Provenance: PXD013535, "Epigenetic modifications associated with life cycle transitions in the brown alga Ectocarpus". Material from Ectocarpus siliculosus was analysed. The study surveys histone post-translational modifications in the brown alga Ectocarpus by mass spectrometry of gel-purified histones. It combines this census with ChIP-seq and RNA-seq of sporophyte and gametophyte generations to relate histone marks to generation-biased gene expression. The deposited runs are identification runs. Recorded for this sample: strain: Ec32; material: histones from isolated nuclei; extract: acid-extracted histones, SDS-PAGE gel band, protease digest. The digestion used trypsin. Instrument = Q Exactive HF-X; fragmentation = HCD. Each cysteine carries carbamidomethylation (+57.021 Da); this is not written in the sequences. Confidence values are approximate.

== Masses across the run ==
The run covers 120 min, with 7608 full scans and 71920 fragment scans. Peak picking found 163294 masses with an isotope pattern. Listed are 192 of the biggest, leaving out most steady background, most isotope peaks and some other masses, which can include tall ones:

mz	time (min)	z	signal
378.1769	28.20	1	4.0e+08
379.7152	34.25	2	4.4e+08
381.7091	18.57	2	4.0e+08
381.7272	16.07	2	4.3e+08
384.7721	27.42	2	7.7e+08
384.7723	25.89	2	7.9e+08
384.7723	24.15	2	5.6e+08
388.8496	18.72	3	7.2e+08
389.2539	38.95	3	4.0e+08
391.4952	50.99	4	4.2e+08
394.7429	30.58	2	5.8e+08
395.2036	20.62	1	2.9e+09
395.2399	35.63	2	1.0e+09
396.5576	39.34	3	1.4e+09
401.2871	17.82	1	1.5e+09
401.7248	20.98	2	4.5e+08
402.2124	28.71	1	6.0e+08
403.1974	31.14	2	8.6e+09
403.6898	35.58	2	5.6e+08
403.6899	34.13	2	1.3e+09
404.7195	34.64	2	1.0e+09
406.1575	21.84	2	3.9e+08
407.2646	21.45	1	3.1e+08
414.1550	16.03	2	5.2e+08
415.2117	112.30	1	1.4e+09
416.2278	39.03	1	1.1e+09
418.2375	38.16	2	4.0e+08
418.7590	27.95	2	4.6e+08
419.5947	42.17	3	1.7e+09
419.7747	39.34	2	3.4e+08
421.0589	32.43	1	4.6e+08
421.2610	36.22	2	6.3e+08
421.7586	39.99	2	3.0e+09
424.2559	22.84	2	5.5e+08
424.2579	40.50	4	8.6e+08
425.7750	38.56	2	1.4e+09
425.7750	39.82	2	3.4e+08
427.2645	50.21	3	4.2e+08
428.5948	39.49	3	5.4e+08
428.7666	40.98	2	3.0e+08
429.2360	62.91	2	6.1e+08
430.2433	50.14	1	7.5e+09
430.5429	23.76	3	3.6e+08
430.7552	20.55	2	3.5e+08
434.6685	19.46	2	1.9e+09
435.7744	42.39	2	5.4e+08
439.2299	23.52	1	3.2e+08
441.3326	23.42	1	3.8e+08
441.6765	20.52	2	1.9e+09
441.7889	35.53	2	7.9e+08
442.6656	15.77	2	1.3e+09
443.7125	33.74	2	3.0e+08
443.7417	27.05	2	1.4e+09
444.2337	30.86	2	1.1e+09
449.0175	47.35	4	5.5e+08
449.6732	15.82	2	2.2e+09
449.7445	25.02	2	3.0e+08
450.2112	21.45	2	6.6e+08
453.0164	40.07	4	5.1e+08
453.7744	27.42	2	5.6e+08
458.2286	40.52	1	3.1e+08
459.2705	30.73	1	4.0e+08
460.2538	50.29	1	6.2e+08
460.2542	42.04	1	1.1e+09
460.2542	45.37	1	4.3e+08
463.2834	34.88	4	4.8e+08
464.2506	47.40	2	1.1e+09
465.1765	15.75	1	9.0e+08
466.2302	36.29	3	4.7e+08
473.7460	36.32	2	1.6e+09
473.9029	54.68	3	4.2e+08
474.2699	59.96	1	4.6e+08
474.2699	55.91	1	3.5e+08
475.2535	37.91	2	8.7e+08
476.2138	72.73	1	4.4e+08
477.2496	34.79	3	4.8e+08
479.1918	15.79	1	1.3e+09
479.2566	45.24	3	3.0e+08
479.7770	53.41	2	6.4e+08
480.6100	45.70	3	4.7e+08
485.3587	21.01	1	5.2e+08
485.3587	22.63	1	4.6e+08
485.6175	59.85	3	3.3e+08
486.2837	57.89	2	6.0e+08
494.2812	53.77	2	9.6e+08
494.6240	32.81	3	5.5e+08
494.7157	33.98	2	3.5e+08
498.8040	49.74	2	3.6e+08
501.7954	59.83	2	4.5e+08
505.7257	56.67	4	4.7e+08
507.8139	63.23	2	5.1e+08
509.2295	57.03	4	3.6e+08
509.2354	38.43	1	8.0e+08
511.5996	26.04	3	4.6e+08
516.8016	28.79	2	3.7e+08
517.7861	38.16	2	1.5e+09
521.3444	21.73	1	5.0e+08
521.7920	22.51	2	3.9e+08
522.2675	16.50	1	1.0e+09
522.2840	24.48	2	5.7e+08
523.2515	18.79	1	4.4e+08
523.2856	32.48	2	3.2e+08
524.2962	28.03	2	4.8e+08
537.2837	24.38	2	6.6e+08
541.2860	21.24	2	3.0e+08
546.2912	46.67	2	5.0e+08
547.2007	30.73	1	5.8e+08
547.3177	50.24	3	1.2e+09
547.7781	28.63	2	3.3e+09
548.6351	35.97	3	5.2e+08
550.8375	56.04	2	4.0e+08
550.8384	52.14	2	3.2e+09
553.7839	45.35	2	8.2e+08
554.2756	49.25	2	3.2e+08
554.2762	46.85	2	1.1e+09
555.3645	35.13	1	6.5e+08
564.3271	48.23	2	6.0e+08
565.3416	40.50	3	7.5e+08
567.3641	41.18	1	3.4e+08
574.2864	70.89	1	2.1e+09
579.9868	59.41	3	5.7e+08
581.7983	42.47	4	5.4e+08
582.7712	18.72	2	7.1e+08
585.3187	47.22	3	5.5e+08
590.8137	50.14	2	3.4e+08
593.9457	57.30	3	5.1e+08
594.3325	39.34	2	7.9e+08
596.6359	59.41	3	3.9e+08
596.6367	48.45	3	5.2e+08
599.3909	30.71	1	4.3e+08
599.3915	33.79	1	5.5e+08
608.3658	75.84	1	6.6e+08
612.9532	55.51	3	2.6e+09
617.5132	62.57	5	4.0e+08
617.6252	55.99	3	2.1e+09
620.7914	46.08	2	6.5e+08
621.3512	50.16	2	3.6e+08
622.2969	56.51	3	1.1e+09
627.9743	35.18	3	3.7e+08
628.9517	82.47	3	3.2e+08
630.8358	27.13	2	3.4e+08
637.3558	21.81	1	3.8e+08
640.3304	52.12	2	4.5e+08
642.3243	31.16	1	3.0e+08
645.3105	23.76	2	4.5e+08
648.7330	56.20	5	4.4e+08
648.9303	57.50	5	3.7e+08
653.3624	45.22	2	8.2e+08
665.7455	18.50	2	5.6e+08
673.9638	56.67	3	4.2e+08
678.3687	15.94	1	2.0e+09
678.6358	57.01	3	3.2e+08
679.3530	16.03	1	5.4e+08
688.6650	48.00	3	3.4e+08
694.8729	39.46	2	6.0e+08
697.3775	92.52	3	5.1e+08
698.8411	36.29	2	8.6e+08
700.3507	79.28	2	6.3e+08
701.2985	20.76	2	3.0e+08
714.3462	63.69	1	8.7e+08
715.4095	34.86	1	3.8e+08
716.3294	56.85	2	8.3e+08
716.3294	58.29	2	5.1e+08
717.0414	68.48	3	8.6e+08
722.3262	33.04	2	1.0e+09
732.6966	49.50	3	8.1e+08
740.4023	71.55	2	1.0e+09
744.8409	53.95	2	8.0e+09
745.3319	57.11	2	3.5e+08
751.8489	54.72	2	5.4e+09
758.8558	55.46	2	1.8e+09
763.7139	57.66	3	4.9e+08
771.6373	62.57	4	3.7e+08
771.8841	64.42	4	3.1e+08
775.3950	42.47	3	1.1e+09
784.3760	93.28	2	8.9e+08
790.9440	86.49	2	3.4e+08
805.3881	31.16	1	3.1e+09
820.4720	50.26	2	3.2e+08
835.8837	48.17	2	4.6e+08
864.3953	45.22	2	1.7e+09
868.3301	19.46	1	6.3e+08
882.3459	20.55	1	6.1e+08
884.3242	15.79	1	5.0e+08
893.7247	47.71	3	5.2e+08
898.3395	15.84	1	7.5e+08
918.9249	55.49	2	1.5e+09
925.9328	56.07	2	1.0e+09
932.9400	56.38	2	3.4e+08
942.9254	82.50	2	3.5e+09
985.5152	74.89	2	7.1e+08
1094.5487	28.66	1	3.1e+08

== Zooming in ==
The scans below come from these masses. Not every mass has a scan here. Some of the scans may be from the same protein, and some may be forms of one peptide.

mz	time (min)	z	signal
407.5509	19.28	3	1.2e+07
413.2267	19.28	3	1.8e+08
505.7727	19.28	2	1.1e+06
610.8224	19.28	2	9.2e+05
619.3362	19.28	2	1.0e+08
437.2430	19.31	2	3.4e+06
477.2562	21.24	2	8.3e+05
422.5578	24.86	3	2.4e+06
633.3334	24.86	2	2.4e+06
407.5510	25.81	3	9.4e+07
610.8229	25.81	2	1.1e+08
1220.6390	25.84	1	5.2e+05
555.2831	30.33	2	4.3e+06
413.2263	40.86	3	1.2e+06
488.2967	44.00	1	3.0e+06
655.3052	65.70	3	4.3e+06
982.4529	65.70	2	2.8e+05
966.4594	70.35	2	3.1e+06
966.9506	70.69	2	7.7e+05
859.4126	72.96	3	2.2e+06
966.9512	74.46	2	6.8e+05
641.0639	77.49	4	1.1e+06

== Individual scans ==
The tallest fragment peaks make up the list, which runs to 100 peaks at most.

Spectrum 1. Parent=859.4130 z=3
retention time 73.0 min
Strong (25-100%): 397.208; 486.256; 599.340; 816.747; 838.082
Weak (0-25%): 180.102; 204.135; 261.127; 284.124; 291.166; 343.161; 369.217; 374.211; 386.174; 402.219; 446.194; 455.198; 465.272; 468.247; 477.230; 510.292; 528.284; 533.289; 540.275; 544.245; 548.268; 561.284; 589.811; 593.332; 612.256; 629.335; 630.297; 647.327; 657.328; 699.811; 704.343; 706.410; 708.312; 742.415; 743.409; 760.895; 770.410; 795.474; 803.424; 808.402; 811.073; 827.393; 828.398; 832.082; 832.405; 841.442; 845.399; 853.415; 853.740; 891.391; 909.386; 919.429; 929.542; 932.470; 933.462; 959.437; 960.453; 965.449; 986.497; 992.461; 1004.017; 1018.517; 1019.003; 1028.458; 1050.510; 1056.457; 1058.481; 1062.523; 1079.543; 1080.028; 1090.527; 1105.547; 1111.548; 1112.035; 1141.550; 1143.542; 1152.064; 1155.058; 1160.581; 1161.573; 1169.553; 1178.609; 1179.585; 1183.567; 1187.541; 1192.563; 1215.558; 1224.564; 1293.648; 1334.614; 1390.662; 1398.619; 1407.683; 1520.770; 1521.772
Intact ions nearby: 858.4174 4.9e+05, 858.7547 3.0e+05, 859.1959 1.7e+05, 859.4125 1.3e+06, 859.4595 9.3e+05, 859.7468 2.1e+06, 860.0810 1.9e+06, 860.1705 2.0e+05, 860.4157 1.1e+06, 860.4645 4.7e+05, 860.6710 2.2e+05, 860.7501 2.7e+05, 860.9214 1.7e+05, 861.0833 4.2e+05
Top hit: RGM(ox)SIM(ox)NSFINDVFERVAGESGK
Assignment confidence: very strong
Protein: Histone H2B (Esi_0037_0094, D7FWI8)
Fragment ions: 204.135 is y2, 291.166 is y3, 477.230 is y5, 548.268 is y6, 647.327 is y7, 803.424 is y8, 402.219 is y8^2, 932.470 is y9, 1079.543 is y10, 540.275 is y10^2, 1178.609 is y11, 589.811 is y11^2, 1293.648 is y12, 1407.683 is y13, 704.343 is y13^2, 1520.770 is y14, 760.895 is y14^2, 561.284 is b5, 708.312 is b6, 909.386 is b8, 455.198 is b8^2, 1056.457 is b9, 1169.553 is b10, 1398.619 is b12, 699.811 is b12^2, 965.449 is b16^2, 1050.510 is b18^2, 1143.542 is b20^2, 1215.558 is b22^2, 629.335 is y7-H2O, 1062.523 is y10-NH3, 1161.573 is y11-NH3, 1390.662 is y13-NH3, 343.161 is b3-H2O, 544.245 is b5-NH3, 891.391 is b8-H2O, 446.194 is b8-H2O^2, 992.461 is b9-CH4SO, 1105.547 is b10-CH4SO, 1334.614 is b12-CH4SO, 533.289 is a5, 1028.458 is a9, 1141.550 is a10, 838.082 is prec-CH4SO^3, 853.415 is prec-H2O^3, 853.740 is prec-NH3^3, 1521.772 is y14 M+1

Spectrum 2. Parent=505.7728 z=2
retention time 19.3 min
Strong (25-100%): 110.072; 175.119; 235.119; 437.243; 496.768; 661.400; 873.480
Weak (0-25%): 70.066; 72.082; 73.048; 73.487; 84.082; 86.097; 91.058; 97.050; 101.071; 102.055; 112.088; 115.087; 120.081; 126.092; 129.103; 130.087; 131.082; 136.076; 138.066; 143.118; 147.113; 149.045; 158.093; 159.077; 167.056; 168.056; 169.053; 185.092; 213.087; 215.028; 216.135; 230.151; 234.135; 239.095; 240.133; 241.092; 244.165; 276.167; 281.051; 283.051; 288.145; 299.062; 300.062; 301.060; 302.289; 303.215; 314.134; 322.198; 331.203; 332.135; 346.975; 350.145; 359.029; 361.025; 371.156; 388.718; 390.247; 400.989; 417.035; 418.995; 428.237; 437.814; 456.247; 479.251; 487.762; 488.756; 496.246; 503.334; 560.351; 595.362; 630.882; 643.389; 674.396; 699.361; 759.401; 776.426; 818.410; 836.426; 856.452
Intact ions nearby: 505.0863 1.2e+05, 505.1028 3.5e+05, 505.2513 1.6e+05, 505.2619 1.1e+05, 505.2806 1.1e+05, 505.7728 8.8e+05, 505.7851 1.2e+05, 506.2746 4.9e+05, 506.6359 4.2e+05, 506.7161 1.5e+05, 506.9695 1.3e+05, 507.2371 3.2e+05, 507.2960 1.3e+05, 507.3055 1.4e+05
Top hit: HPDTGISKR
Assignment confidence: very strong
Protein: Histone H2B (Esi_0037_0094, D7FWI8)
Fragment ions: 175.119 is y1, 303.215 is y2, 390.247 is y3, 503.334 is y4, 560.351 is y5, 661.400 is y6, 331.203 is y6^2, 776.426 is y7, 388.718 is y7^2, 873.480 is y8, 437.243 is y8^2, 235.119 is b2, 350.145 is b3, 836.426 is b8, 158.093 is y1-NH3, 643.389 is y6-H2O, 322.198 is y6-H2O^2, 759.401 is y7-NH3, 856.452 is y8-NH3, 428.237 is y8-H2O^2, 332.135 is b3-H2O, 818.410 is b8-H2O, 496.768 is prec-H2O^2, 131.082 is int TG-CO, 159.077 is int TG, 185.092 is int PD-CO, 213.087 is int PD, 216.135 is int SK, 314.134 is int PDT, 371.156 is int PDTG, 70.066 is imm(P), 84.082 is imm(K-NH3), 86.097 is imm(L/I), 110.072 is imm(H), 112.088 is imm(R-NH3)

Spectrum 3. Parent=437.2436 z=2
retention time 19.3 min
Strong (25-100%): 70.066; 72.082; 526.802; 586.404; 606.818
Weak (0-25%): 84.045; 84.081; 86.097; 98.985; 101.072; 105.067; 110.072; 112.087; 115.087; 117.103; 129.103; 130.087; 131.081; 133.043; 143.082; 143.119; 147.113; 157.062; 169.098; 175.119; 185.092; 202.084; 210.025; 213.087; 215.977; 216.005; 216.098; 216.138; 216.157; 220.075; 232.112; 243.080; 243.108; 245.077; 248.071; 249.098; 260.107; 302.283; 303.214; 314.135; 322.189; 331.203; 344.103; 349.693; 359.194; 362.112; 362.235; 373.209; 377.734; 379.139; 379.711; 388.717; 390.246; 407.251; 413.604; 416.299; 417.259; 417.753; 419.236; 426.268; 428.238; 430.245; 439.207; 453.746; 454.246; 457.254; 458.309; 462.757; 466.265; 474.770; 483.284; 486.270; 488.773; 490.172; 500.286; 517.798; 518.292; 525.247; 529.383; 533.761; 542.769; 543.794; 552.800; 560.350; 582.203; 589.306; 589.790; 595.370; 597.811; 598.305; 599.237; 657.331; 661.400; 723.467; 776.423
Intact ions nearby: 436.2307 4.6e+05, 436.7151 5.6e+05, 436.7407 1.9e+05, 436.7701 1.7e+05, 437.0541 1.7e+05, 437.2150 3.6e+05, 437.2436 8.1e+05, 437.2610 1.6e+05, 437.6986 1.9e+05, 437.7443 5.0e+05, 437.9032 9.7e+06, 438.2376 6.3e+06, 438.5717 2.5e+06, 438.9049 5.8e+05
Against scan 2, the neutral mass is about 137.06 Da lighter. The two peak together, so the shorter may have broken off the longer in the ion source. The peaks in common include scan 2's y1, y2, y3, y5, y6, y6^2, y7 and y7^2. Moved by the same mass: scan 2's b3 to 213.087 (b2 here).
Top hit: PDTGISKR
Assignment confidence: strong
Protein: Histone H2B (Esi_0037_0094, D7FWI8)
Fragment ions: 175.119 is y1, 303.214 is y2, 390.246 is y3, 560.350 is y5, 661.400 is y6, 331.203 is y6^2, 776.423 is y7, 388.717 is y7^2, 213.087 is b2, 314.135 is b3, 379.711 is y7-H2O^2, 185.092 is a2, 428.238 is prec-H2O^2, 359.194 is int TGIS, 70.066 is imm(P), 84.081 is imm(K-NH3), 86.097 is imm(L/I), 112.087 is imm(R-NH3)

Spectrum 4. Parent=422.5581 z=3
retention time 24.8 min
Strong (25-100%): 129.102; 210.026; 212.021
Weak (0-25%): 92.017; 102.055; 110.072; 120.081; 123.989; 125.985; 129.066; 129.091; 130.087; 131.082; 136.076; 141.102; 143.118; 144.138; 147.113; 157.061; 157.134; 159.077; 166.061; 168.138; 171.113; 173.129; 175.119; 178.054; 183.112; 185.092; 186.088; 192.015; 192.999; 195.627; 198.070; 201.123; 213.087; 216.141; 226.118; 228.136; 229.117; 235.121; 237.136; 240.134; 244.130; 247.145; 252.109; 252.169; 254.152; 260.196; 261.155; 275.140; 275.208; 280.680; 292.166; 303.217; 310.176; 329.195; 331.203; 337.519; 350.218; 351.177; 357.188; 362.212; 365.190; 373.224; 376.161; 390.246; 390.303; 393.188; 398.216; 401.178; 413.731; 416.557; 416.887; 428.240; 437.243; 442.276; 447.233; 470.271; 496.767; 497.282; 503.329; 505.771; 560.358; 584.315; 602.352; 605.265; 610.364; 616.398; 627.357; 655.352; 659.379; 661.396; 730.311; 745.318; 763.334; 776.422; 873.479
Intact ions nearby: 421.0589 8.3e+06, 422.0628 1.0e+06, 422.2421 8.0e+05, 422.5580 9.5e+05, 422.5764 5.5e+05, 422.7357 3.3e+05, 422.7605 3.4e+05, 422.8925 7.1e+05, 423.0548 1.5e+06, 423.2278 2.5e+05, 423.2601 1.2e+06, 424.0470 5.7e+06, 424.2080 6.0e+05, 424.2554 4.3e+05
Relative to scan 2, this peptide measures about 255.12 Da heavier. Recurring here: scan 2's y3, y4, y5, y6, y6^2, y7, y8 and y8^2. Moved by the same mass: that scan's b3 to 605.265 (b5 here).
Top hit: (fo)-QVHPDTGISKR
Assignment confidence: strong
Protein: Histone H2B (Esi_0037_0094, D7FWI8)
Fragment ions: 175.119 is y1, 303.217 is y2, 390.246 is y3, 195.627 is y3^2, 503.329 is y4, 252.169 is y4^2, 560.358 is y5, 280.680 is y5^2, 661.396 is y6, 331.203 is y6^2, 776.422 is y7, 873.479 is y8, 437.243 is y8^2, 505.771 is y9^2, 337.519 is y9^3, 157.061 is b1, 393.188 is b3, 605.265 is b5, 763.334 is b7, 373.224 is y3-NH3, 428.240 is y8-H2O^2, 496.767 is y9-H2O^2, 376.161 is b3-NH3, 745.318 is b7-H2O, 129.066 is a1, 228.136 is a2, 365.190 is a3, 416.557 is prec-H2O^3, 416.887 is prec-NH3^3, 110.072 is imm(H)

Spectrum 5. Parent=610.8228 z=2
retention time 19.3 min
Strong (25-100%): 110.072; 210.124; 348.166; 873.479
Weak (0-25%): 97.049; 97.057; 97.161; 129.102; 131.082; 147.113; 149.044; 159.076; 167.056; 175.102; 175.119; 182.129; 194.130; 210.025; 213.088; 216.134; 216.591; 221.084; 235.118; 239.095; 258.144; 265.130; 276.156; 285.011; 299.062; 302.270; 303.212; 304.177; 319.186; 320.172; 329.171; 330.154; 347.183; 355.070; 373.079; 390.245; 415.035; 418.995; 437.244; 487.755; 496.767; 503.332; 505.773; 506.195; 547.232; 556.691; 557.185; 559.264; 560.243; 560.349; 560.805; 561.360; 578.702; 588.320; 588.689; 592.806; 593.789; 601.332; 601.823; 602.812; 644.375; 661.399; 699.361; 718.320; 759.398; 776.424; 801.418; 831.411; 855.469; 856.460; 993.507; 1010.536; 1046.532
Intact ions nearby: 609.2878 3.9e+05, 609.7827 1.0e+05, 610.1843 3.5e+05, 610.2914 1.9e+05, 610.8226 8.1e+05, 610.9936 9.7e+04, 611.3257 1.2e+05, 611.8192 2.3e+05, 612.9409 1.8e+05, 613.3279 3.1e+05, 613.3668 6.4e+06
Against scan 4, the neutral mass is about 45.02 Da lighter. Shared peaks include that scan's y3, y4, y5, y6, y7, y8, y8^2 and y9^2. Moved by the same mass: that scan's b3 to 348.166, b5 to 560.243, b7 to 718.320.
Top hit: (pyro)-QVHPDTGISKR
Assignment confidence: very strong
Protein: Histone H2B (Esi_0037_0094, D7FWI8)
Fragment ions: 175.119 is y1, 303.212 is y2, 390.245 is y3, 503.332 is y4, 560.349 is y5, 661.399 is y6, 776.424 is y7, 873.479 is y8, 437.244 is y8^2, 1010.536 is y9, 505.773 is y9^2, 348.166 is b3, 560.243 is b5, 718.320 is b7, 831.411 is b8, 1046.532 is b10, 644.375 is y6-NH3, 759.398 is y7-NH3, 855.469 is y8-H2O, 856.460 is y8-NH3, 993.507 is y9-NH3, 496.767 is y9-H2O^2, 330.154 is b3-H2O, 320.172 is a3, 601.823 is prec-H2O^2, 131.082 is int TG-CO, 159.076 is int TG, 213.088 is int PD, 216.134 is int SK, 235.118 is int HP, 258.144 is int GIS, 110.072 is imm(H)

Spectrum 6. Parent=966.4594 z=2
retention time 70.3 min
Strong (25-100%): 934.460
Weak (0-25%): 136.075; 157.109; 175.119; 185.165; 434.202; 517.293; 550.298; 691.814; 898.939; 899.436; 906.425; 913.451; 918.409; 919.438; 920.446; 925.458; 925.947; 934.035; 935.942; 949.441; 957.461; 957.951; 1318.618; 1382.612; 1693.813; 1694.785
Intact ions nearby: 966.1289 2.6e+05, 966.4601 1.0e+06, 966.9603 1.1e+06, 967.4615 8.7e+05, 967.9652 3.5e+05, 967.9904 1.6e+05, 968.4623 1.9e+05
Top hit: RGMSIM(ox)NSFINDVFER
Assignment confidence: very weak
Could also be: RGM(ox)SIMNSFINDVFER (very weak)
Protein: Histone H2B (Esi_0037_0094, D7FWI8), if the peptide is right
Fragment ions (best match): 175.119 is y1, 550.298 is y4, 1382.612 is b12, 691.814 is b12^2, 157.109 is y1-H2O, 434.202 is y3-NH3, 1318.618 is b12-CH4SO, 934.460 is prec-CH4SO^2, 957.461 is prec-H2O^2, 957.951 is prec-NH3^2

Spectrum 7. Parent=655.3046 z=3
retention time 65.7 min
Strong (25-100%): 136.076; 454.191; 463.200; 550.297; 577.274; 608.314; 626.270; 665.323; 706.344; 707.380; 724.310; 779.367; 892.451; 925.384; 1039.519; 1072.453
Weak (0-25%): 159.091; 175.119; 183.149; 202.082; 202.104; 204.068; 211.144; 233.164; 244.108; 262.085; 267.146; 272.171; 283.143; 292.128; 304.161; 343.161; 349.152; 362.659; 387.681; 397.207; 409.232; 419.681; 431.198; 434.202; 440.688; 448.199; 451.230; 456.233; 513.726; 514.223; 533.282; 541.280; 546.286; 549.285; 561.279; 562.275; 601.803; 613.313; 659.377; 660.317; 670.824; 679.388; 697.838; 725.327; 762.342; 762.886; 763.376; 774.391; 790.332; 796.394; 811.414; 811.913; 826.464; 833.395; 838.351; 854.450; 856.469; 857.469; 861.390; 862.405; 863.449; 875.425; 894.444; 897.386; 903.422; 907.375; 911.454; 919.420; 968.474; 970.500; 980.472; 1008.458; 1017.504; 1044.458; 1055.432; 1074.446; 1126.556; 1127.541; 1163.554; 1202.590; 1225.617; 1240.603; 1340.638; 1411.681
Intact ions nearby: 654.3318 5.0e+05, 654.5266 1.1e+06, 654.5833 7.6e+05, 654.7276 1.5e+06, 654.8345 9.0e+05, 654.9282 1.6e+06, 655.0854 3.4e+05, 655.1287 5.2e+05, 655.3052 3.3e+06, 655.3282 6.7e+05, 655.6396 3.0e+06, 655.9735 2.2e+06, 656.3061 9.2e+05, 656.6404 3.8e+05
Top hit: RGM(ox)SIM(diox)NSFINDVFER
Assignment confidence: strong
Protein: Histone H2B (Esi_0037_0094, D7FWI8)
Fragment ions: 175.119 is y1, 304.161 is y2, 451.230 is y3, 550.297 is y4, 665.323 is y5, 779.367 is y6, 892.451 is y7, 1039.519 is y8, 1126.556 is y9, 1240.603 is y10, 448.199 is b4, 561.279 is b5, 724.310 is b6, 362.659 is b6^2, 838.351 is b7, 419.681 is b7^2, 925.384 is b8, 463.200 is b8^2, 1072.453 is b9, 434.202 is y3-NH3, 762.342 is y6-NH3, 875.425 is y7-NH3, 861.390 is b8-CH4SO, 907.375 is b8-H2O, 454.191 is b8-H2O^2, 1008.458 is b9-CH4SO, 1055.432 is b9-NH3, 533.282 is a5, 897.386 is a8, 1044.458 is a9, 202.082 is int NS, 343.161 is int IND, 349.152 is int NSF

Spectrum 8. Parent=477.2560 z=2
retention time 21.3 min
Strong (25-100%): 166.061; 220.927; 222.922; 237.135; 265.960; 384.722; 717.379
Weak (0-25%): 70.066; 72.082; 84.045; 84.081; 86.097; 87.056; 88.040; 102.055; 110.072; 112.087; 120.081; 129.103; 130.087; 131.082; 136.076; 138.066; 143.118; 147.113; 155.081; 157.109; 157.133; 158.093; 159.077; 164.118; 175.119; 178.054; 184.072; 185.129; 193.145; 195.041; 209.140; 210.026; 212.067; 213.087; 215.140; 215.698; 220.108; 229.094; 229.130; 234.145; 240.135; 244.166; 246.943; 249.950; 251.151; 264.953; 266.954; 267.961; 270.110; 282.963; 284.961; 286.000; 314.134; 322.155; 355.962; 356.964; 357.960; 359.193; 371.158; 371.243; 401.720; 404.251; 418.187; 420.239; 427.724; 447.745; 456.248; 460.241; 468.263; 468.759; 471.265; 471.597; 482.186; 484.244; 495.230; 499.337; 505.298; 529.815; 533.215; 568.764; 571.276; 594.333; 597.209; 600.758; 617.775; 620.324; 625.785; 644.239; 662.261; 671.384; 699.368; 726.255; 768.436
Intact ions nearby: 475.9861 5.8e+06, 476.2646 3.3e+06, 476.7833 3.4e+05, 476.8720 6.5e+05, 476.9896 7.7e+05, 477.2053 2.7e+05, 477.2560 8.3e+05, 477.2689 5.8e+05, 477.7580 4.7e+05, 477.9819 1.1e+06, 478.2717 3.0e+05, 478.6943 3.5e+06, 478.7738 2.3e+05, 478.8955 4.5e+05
Top hit: VHPDTGISK
Assignment confidence: very strong
Protein: Histone H2B (Esi_0037_0094, D7FWI8)
Fragment ions: 147.113 is y1, 234.145 is y2, 404.251 is y4, 505.298 is y5, 620.324 is y6, 717.379 is y7, 359.193 is y7^2, 427.724 is y8^2, 237.135 is b2, 129.103 is y1-H2O, 130.087 is y1-NH3, 699.368 is y7-H2O, 209.140 is a2, 314.134 is int PDT, 371.158 is int PDTG, 484.244 is int PDTGI, 571.276 is int PDTGIS, 70.066 is imm(P), 72.082 is imm(V), 84.081 is imm(K-NH3), 86.097 is imm(L/I), 88.040 is imm(D), 110.072 is imm(H)

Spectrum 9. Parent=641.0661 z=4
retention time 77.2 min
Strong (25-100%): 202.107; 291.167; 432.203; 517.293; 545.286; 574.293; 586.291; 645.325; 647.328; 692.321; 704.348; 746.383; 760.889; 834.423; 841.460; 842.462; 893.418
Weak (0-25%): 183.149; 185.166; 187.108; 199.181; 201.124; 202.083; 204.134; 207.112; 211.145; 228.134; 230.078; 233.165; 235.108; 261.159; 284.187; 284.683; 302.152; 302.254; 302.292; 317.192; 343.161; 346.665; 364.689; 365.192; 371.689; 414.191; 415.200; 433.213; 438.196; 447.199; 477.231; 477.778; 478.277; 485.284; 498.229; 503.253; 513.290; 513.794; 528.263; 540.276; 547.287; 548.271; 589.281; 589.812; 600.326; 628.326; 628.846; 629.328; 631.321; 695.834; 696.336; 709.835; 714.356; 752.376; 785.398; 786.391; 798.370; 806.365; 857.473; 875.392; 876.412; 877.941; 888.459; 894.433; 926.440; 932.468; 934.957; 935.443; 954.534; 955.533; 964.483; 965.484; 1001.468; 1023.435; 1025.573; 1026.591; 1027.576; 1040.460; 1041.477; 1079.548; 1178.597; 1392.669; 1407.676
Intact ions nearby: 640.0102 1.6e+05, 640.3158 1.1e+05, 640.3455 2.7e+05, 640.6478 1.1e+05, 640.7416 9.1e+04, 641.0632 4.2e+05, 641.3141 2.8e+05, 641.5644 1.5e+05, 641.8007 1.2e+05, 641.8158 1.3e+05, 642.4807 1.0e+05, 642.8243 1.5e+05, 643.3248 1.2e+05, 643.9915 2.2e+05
Top hit: RGMSIM(ox)NSFINDVFERVAGESGK with an M+1 precursor
Assignment confidence: very strong
Protein: Histone H2B (Esi_0037_0094, D7FWI8)
Fragment ions: 204.134 is y2, 291.167 is y3, 477.231 is y5, 548.271 is y6, 647.328 is y7, 932.468 is y9, 1079.548 is y10, 540.276 is y10^2, 589.812 is y11^2, 1407.676 is y13, 704.348 is y13^2, 760.889 is y14^2, 834.423 is y15^2, 877.941 is y16^2, 934.957 is y17^2, 432.203 is b4, 545.286 is b5, 692.321 is b6, 346.665 is b6^2, 806.365 is b7, 447.199 is b8^2, 1040.460 is b9, 714.356 is b19^3, 187.108 is y2-NH3, 629.328 is y7-H2O, 695.834 is y13-NH3^2, 752.376 is y14-NH3^2, 926.440 is y17-NH3^2, 414.191 is b4-H2O, 528.263 is b5-NH3, 628.326 is b6-CH4SO, 875.392 is b8-H2O, 438.196 is b8-H2O^2, 1023.435 is b9-NH3, 517.293 is a5, 201.124 is int SI, 202.083 is int NS, 207.112 is int SF-CO, 228.134 is int IN, 230.078 is int ND, 233.165 is int FI-CO, 235.108 is int SF, 261.159 is int FI, 343.161 is int IND, 696.336 is y13-NH3^2 M+1

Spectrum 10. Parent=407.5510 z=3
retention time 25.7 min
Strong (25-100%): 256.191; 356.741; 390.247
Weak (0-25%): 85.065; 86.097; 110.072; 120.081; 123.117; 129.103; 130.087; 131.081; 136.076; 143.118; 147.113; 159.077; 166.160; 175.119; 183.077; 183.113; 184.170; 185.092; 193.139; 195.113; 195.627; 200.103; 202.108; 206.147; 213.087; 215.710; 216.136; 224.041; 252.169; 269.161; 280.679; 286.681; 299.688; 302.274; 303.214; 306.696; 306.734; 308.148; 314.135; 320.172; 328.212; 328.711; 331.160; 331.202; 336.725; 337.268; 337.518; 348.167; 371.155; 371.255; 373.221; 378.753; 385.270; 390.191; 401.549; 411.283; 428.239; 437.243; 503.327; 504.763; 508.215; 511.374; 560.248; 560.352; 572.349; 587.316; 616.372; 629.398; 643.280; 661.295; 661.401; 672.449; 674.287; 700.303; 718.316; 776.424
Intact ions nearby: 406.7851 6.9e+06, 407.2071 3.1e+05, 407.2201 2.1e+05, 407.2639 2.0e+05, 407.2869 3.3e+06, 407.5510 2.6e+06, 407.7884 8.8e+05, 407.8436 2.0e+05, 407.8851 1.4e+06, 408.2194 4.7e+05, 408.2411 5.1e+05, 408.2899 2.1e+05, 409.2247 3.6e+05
The same neutral mass as scan 5, in a different charge state, but 6 min later. Shared peaks include scan 5's y1, y2, y3, y4, y5, y6, y7 and y8^2.
Top hit: (pyro)-QVHPDTGISKR
Assignment confidence: very strong
Protein: Histone H2B (Esi_0037_0094, D7FWI8)
Fragment ions: 175.119 is y1, 303.214 is y2, 390.247 is y3, 195.627 is y3^2, 503.327 is y4, 252.169 is y4^2, 560.352 is y5, 280.679 is y5^2, 661.401 is y6, 331.202 is y6^2, 776.424 is y7, 437.243 is y8^2, 337.518 is y9^3, 348.167 is b3, 560.248 is b5, 661.295 is b6, 718.316 is b7, 373.221 is y3-NH3, 428.239 is y8-H2O^2, 643.280 is b6-H2O, 700.303 is b7-H2O, 183.113 is a2, 320.172 is a3, 401.549 is prec-H2O^3, 314.135 is int PDT, 371.155 is int PDTG, 86.097 is imm(L/I), 110.072 is imm(H)

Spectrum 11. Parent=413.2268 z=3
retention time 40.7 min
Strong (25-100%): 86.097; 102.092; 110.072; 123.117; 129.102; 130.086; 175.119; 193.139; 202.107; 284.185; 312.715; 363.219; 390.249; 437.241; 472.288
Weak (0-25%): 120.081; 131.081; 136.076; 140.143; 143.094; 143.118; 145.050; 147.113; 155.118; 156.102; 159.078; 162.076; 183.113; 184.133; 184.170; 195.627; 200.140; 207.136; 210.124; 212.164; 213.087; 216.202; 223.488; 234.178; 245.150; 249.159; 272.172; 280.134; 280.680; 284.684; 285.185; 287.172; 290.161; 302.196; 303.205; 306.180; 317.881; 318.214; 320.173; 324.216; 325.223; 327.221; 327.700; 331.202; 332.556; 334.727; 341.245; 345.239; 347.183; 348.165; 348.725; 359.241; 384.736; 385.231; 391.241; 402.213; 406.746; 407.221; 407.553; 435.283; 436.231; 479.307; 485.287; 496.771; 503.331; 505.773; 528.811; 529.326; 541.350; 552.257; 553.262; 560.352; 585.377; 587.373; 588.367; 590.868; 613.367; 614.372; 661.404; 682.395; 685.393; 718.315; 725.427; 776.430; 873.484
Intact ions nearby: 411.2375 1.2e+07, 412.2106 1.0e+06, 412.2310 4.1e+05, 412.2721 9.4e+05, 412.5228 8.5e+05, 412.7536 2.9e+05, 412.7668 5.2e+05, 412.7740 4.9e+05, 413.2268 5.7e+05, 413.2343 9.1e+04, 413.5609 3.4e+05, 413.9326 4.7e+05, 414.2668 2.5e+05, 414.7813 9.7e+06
Compared with scan 10, the neutral mass is about 17.03 Da heavier. Recurring here: scan 10's y3^2, y4, y5, y5^2, y6, y6^2, y7 and y8^2.
Top hit: QVHPDTGISKR
Assignment confidence: very strong
Protein: Histone H2B (Esi_0037_0094, D7FWI8)
Fragment ions: 175.119 is y1, 390.249 is y3, 195.627 is y3^2, 503.331 is y4, 560.352 is y5, 280.680 is y5^2, 661.404 is y6, 331.202 is y6^2, 776.430 is y7, 873.484 is y8, 437.241 is y8^2, 505.773 is y9^2, 496.771 is y9-H2O^2, 210.124 is b2-H2O, 347.183 is b3-H2O, 348.165 is b3-NH3, 280.134 is b5-H2O^2, 718.315 is b7-NH3, 200.140 is a2, 407.221 is prec-H2O^3, 407.553 is prec-NH3^3, 86.097 is imm(L/I), 110.072 is imm(H)

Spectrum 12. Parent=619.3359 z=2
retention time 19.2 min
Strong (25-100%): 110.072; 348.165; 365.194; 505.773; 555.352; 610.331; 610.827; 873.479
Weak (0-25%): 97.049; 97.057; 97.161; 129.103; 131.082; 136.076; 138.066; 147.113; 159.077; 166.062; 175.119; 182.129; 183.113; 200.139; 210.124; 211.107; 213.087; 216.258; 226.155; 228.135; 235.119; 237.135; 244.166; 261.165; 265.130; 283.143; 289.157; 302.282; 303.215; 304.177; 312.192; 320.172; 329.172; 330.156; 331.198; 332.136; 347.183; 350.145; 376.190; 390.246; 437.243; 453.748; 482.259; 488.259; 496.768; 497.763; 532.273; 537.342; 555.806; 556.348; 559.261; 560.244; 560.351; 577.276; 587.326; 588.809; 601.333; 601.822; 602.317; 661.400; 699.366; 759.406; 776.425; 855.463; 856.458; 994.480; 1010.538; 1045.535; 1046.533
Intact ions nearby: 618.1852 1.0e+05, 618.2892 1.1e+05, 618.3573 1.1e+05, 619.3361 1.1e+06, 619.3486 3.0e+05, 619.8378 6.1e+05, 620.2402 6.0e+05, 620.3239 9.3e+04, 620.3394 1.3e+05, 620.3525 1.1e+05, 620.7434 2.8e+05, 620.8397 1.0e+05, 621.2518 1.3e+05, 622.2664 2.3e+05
Same neutral mass as scan 11, in a different charge state, but 22 min earlier. The peaks in common include that scan's y1, y3, y5, y6, y7, y8, y8^2 and y9^2.
Top hit: QVHPDTGISKR
Assignment confidence: very strong
Protein: Histone H2B (Esi_0037_0094, D7FWI8)
Fragment ions: 175.119 is y1, 303.215 is y2, 390.246 is y3, 560.351 is y5, 661.400 is y6, 776.425 is y7, 873.479 is y8, 437.243 is y8^2, 1010.538 is y9, 505.773 is y9^2, 228.135 is b2, 365.194 is b3, 577.276 is b5, 759.406 is y7-NH3, 855.463 is y8-H2O, 856.458 is y8-NH3, 496.768 is y9-H2O^2, 210.124 is b2-H2O, 211.107 is b2-NH3, 347.183 is b3-H2O, 348.165 is b3-NH3, 559.261 is b5-H2O, 560.244 is b5-NH3, 1045.535 is b10-H2O, 1046.533 is b10-NH3, 200.139 is a2, 610.331 is prec-H2O^2, 610.827 is prec-NH3^2, 131.082 is int TG-CO, 159.077 is int TG, 213.087 is int PD, 235.119 is int HP, 237.135 is int VH, 350.145 is int HPD, 110.072 is imm(H)

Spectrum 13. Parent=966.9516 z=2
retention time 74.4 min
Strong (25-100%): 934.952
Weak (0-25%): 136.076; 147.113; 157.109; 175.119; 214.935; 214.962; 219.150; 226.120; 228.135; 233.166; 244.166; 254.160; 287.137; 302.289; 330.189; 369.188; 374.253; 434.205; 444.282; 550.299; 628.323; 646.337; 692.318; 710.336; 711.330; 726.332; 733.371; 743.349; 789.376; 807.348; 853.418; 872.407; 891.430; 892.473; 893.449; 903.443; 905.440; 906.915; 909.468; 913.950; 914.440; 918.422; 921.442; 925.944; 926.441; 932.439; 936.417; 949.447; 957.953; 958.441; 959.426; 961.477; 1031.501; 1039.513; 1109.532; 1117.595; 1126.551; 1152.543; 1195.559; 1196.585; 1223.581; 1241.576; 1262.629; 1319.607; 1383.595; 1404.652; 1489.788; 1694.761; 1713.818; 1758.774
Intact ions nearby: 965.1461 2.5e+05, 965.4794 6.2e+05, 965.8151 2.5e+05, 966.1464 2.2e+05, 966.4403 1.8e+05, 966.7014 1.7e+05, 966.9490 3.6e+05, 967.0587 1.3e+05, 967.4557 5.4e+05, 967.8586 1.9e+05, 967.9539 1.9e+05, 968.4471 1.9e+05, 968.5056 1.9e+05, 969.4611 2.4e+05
Compared with scan 7, this peptide measures about 31.00 Da lighter. The peaks in common include that scan's y1, y4, y8 and y9. Shifted by that mass: scan 7's b7 to 807.348.
Top hit: RGM(ox)SIMN(deam)SFINDVFER
Assignment confidence: weak
Could also be: RGMSIM(ox)N(deam)SFINDVFER (very weak)
Protein: Histone H2B (Esi_0037_0094, D7FWI8)
Fragment ions (best match): 175.119 is y1, 550.299 is y4, 1039.513 is y8, 1126.551 is y9, 1241.576 is y10, 743.349 is y12^2, 692.318 is b6, 807.348 is b7, 1383.595 is b12, 1758.774 is b15, 157.109 is y1-H2O, 287.137 is y2-NH3, 434.205 is y3-NH3, 1109.532 is y9-NH3, 1223.581 is y10-H2O, 628.323 is b6-CH4SO, 1319.607 is b12-CH4SO, 934.952 is prec-CH4SO^2, 957.953 is prec-H2O^2, 958.441 is prec-NH3^2

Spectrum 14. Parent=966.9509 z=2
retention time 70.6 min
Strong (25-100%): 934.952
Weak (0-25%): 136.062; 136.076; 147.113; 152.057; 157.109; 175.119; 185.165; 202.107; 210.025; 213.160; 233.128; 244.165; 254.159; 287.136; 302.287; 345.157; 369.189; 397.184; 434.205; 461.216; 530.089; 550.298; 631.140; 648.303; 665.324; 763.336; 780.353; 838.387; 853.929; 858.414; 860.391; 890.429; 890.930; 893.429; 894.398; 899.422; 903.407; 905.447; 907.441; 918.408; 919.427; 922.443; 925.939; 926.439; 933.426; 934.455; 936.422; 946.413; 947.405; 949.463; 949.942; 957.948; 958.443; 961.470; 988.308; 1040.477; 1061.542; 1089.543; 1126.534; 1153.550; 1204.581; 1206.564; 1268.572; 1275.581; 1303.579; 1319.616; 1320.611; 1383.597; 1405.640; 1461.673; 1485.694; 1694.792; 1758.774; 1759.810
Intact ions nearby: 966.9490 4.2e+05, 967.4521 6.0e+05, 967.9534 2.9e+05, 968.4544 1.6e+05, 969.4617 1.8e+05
Against scan 7, this peptide measures about 31.00 Da lighter. Recurring here: scan 7's y1, y4 and y5.
Top hit: RGM(ox)SIMNSFIN(deam)DVFER
Assignment confidence: moderate
Could also be: RGMSIM(ox)NSFIN(deam)DVFER (very weak)
Protein: Histone H2B (Esi_0037_0094, D7FWI8)
Fragment ions (best match): 175.119 is y1, 550.298 is y4, 665.324 is y5, 780.353 is y6, 893.429 is y7, 1485.694 is y12, 860.391 is y14^2, 1040.477 is b9, 1153.550 is b10, 1268.572 is b11, 1383.597 is b12, 1758.774 is b15, 157.109 is y1-H2O, 287.136 is y2-NH3, 434.205 is y3-NH3, 648.303 is y5-NH3, 763.336 is y6-NH3, 1089.543 is b10-CH4SO, 1204.581 is b11-CH4SO, 1694.792 is b15-CH4SO, 934.952 is prec-CH4SO^2, 957.948 is prec-H2O^2, 958.443 is prec-NH3^2

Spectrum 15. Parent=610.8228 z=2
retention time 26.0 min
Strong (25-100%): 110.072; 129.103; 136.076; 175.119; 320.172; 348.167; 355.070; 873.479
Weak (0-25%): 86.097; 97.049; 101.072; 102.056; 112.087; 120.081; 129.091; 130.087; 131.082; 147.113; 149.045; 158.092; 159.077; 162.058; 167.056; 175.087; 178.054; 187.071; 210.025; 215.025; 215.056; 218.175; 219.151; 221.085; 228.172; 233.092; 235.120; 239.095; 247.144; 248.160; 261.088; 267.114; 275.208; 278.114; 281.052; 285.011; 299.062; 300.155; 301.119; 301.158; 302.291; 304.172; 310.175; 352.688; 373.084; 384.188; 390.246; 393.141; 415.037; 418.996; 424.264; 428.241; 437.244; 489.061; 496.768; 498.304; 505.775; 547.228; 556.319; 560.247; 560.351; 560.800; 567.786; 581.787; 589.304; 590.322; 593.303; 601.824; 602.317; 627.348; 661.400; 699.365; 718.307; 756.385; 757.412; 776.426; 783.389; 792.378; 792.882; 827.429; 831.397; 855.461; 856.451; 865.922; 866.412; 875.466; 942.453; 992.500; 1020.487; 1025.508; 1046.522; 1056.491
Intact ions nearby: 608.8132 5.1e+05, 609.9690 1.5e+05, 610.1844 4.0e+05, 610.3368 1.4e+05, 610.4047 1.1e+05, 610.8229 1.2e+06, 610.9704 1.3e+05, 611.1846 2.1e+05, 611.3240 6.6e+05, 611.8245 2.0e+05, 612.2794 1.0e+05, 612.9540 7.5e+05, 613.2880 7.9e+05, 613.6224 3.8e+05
The same precursor as scan 5, but 7 min later. Shared peaks include that scan's y1, y3, y5, y6, y7, y8, y8^2 and y9^2.
Top hit: (pyro)-QVHPDTGISKR
Assignment confidence: very strong
Protein: Histone H2B (Esi_0037_0094, D7FWI8)
Fragment ions: 175.119 is y1, 390.246 is y3, 560.351 is y5, 661.400 is y6, 776.426 is y7, 873.479 is y8, 437.244 is y8^2, 505.775 is y9^2, 348.167 is b3, 560.247 is b5, 831.397 is b8, 1046.522 is b10, 158.092 is y1-NH3, 855.461 is y8-H2O, 856.451 is y8-NH3, 428.241 is y8-H2O^2, 496.768 is y9-H2O^2, 320.172 is a3, 131.082 is int TG-CO, 159.077 is int TG, 235.120 is int HP, 86.097 is imm(L/I), 101.072 is imm(Q), 110.072 is imm(H), 112.087 is imm(R-NH3)

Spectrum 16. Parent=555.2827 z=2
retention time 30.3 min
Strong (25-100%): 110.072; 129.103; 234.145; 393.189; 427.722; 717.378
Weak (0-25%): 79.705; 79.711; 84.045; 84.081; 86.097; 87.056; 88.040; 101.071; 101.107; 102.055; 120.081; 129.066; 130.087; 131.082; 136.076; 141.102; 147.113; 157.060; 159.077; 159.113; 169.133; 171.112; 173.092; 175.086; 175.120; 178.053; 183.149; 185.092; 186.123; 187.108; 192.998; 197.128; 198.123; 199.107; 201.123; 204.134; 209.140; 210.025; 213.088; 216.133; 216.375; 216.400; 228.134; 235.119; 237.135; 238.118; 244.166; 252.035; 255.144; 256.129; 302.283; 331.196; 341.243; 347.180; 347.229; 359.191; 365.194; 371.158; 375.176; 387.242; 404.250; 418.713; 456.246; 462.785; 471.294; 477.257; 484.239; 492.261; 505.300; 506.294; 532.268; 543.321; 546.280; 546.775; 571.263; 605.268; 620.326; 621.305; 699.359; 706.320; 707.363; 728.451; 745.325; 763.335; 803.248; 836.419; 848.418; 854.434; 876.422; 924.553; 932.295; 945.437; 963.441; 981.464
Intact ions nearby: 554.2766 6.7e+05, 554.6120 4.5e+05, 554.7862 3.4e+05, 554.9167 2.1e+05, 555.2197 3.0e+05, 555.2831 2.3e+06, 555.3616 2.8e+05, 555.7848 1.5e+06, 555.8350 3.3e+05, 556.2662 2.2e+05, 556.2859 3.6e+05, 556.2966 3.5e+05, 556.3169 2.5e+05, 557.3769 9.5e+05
Against scan 4, this peptide measures about 156.10 Da lighter. The peaks in common include that scan's b1, b3, b5 and b7. Moved by the same mass: that scan's y2 to 147.113 (y1 here), y3 to 234.145 (y2 here), y4 to 347.229 (y3 here), y5 to 404.250 (y4 here), y6 to 505.300 (y5 here).
Top hit: (fo)-QVHPDTGISK
Assignment confidence: strong
Protein: Histone H2B (Esi_0037_0094, D7FWI8)
Fragment ions: 147.113 is y1, 234.145 is y2, 347.229 is y3, 404.250 is y4, 505.300 is y5, 620.326 is y6, 717.378 is y7, 359.191 is y7^2, 854.434 is y8, 427.722 is y8^2, 477.257 is y9^2, 157.060 is b1, 256.129 is b2, 393.189 is b3, 605.268 is b5, 706.320 is b6, 763.335 is b7, 876.422 is b8, 129.103 is y1-H2O, 130.087 is y1-NH3, 216.133 is y2-H2O, 836.419 is y8-H2O, 418.713 is y8-H2O^2, 238.118 is b2-H2O, 375.176 is b3-H2O, 745.325 is b7-H2O, 945.437 is b9-H2O, 129.066 is a1, 228.134 is a2, 365.194 is a3, 546.280 is prec-H2O^2, 546.775 is prec-NH3^2, 131.082 is int TG-CO, 159.077 is int TG, 171.112 is int GI, 185.092 is int PD-CO, 201.123 is int IS, 209.140 is int VH-CO, 213.088 is int PD, 235.119 is int HP, 237.135 is int VH, 371.158 is int PDTG, 484.239 is int PDTGI, 84.045 is imm(Q-NH3), 84.081 is imm(K-NH3), 86.097 is imm(L/I), 88.040 is imm(D), 101.071 is imm(Q), 101.107 is imm(K), 110.072 is imm(H)

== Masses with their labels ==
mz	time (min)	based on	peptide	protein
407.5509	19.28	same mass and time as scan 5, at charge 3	(pyro)-QVHPDTGISKR	Histone H2B (D7FWI8)
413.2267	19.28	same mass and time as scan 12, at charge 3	QVHPDTGISKR	Histone H2B (D7FWI8)
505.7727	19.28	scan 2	HPDTGISKR	Histone H2B (D7FWI8)
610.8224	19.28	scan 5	(pyro)-QVHPDTGISKR	Histone H2B (D7FWI8)
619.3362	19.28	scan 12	QVHPDTGISKR	Histone H2B (D7FWI8)
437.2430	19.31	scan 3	PDTGISKR	Histone H2B (D7FWI8)
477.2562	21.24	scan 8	VHPDTGISK	Histone H2B (D7FWI8)
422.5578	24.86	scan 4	(fo)-QVHPDTGISKR	Histone H2B (D7FWI8)
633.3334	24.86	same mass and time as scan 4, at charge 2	(fo)-QVHPDTGISKR	Histone H2B (D7FWI8)
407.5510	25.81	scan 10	(pyro)-QVHPDTGISKR	Histone H2B (D7FWI8)
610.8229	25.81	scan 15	(pyro)-QVHPDTGISKR	Histone H2B (D7FWI8)
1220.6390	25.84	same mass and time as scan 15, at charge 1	(pyro)-QVHPDTGISKR	Histone H2B (D7FWI8)
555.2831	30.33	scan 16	(fo)-QVHPDTGISK	Histone H2B (D7FWI8)
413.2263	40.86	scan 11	QVHPDTGISKR	Histone H2B (D7FWI8)
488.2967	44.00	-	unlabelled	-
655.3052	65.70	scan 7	RGM(ox)SIM(diox)NSFINDVFER	Histone H2B (D7FWI8)
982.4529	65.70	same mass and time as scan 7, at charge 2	RGM(ox)SIM(diox)NSFINDVFER	Histone H2B (D7FWI8)
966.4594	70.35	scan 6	RGMSIM(ox)NSFINDVFER (only a guess)	Histone H2B (D7FWI8), if the peptide is right
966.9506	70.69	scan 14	RGM(ox)SIMNSFIN(deam)DVFER (site uncertain)	Histone H2B (D7FWI8)
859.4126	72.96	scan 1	RGM(ox)SIM(ox)NSFINDVFERVAGESGK	Histone H2B (D7FWI8)
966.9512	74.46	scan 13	RGM(ox)SIMN(deam)SFINDVFER (site uncertain)	Histone H2B (D7FWI8)
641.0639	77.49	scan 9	RGMSIM(ox)NSFINDVFERVAGESGK with an M+1 precursor	Histone H2B (D7FWI8)

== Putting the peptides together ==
- Scans 1, 2, 3, 4, 5, 7, 8, 9, 10, 11, 12, 13, 14, 15 and 16: 7 peptides of Histone H2B (Esi_0037_0094, D7FWI8). These scans cover residues 39-71 of its 116 residues. Scan 6 may belong here too.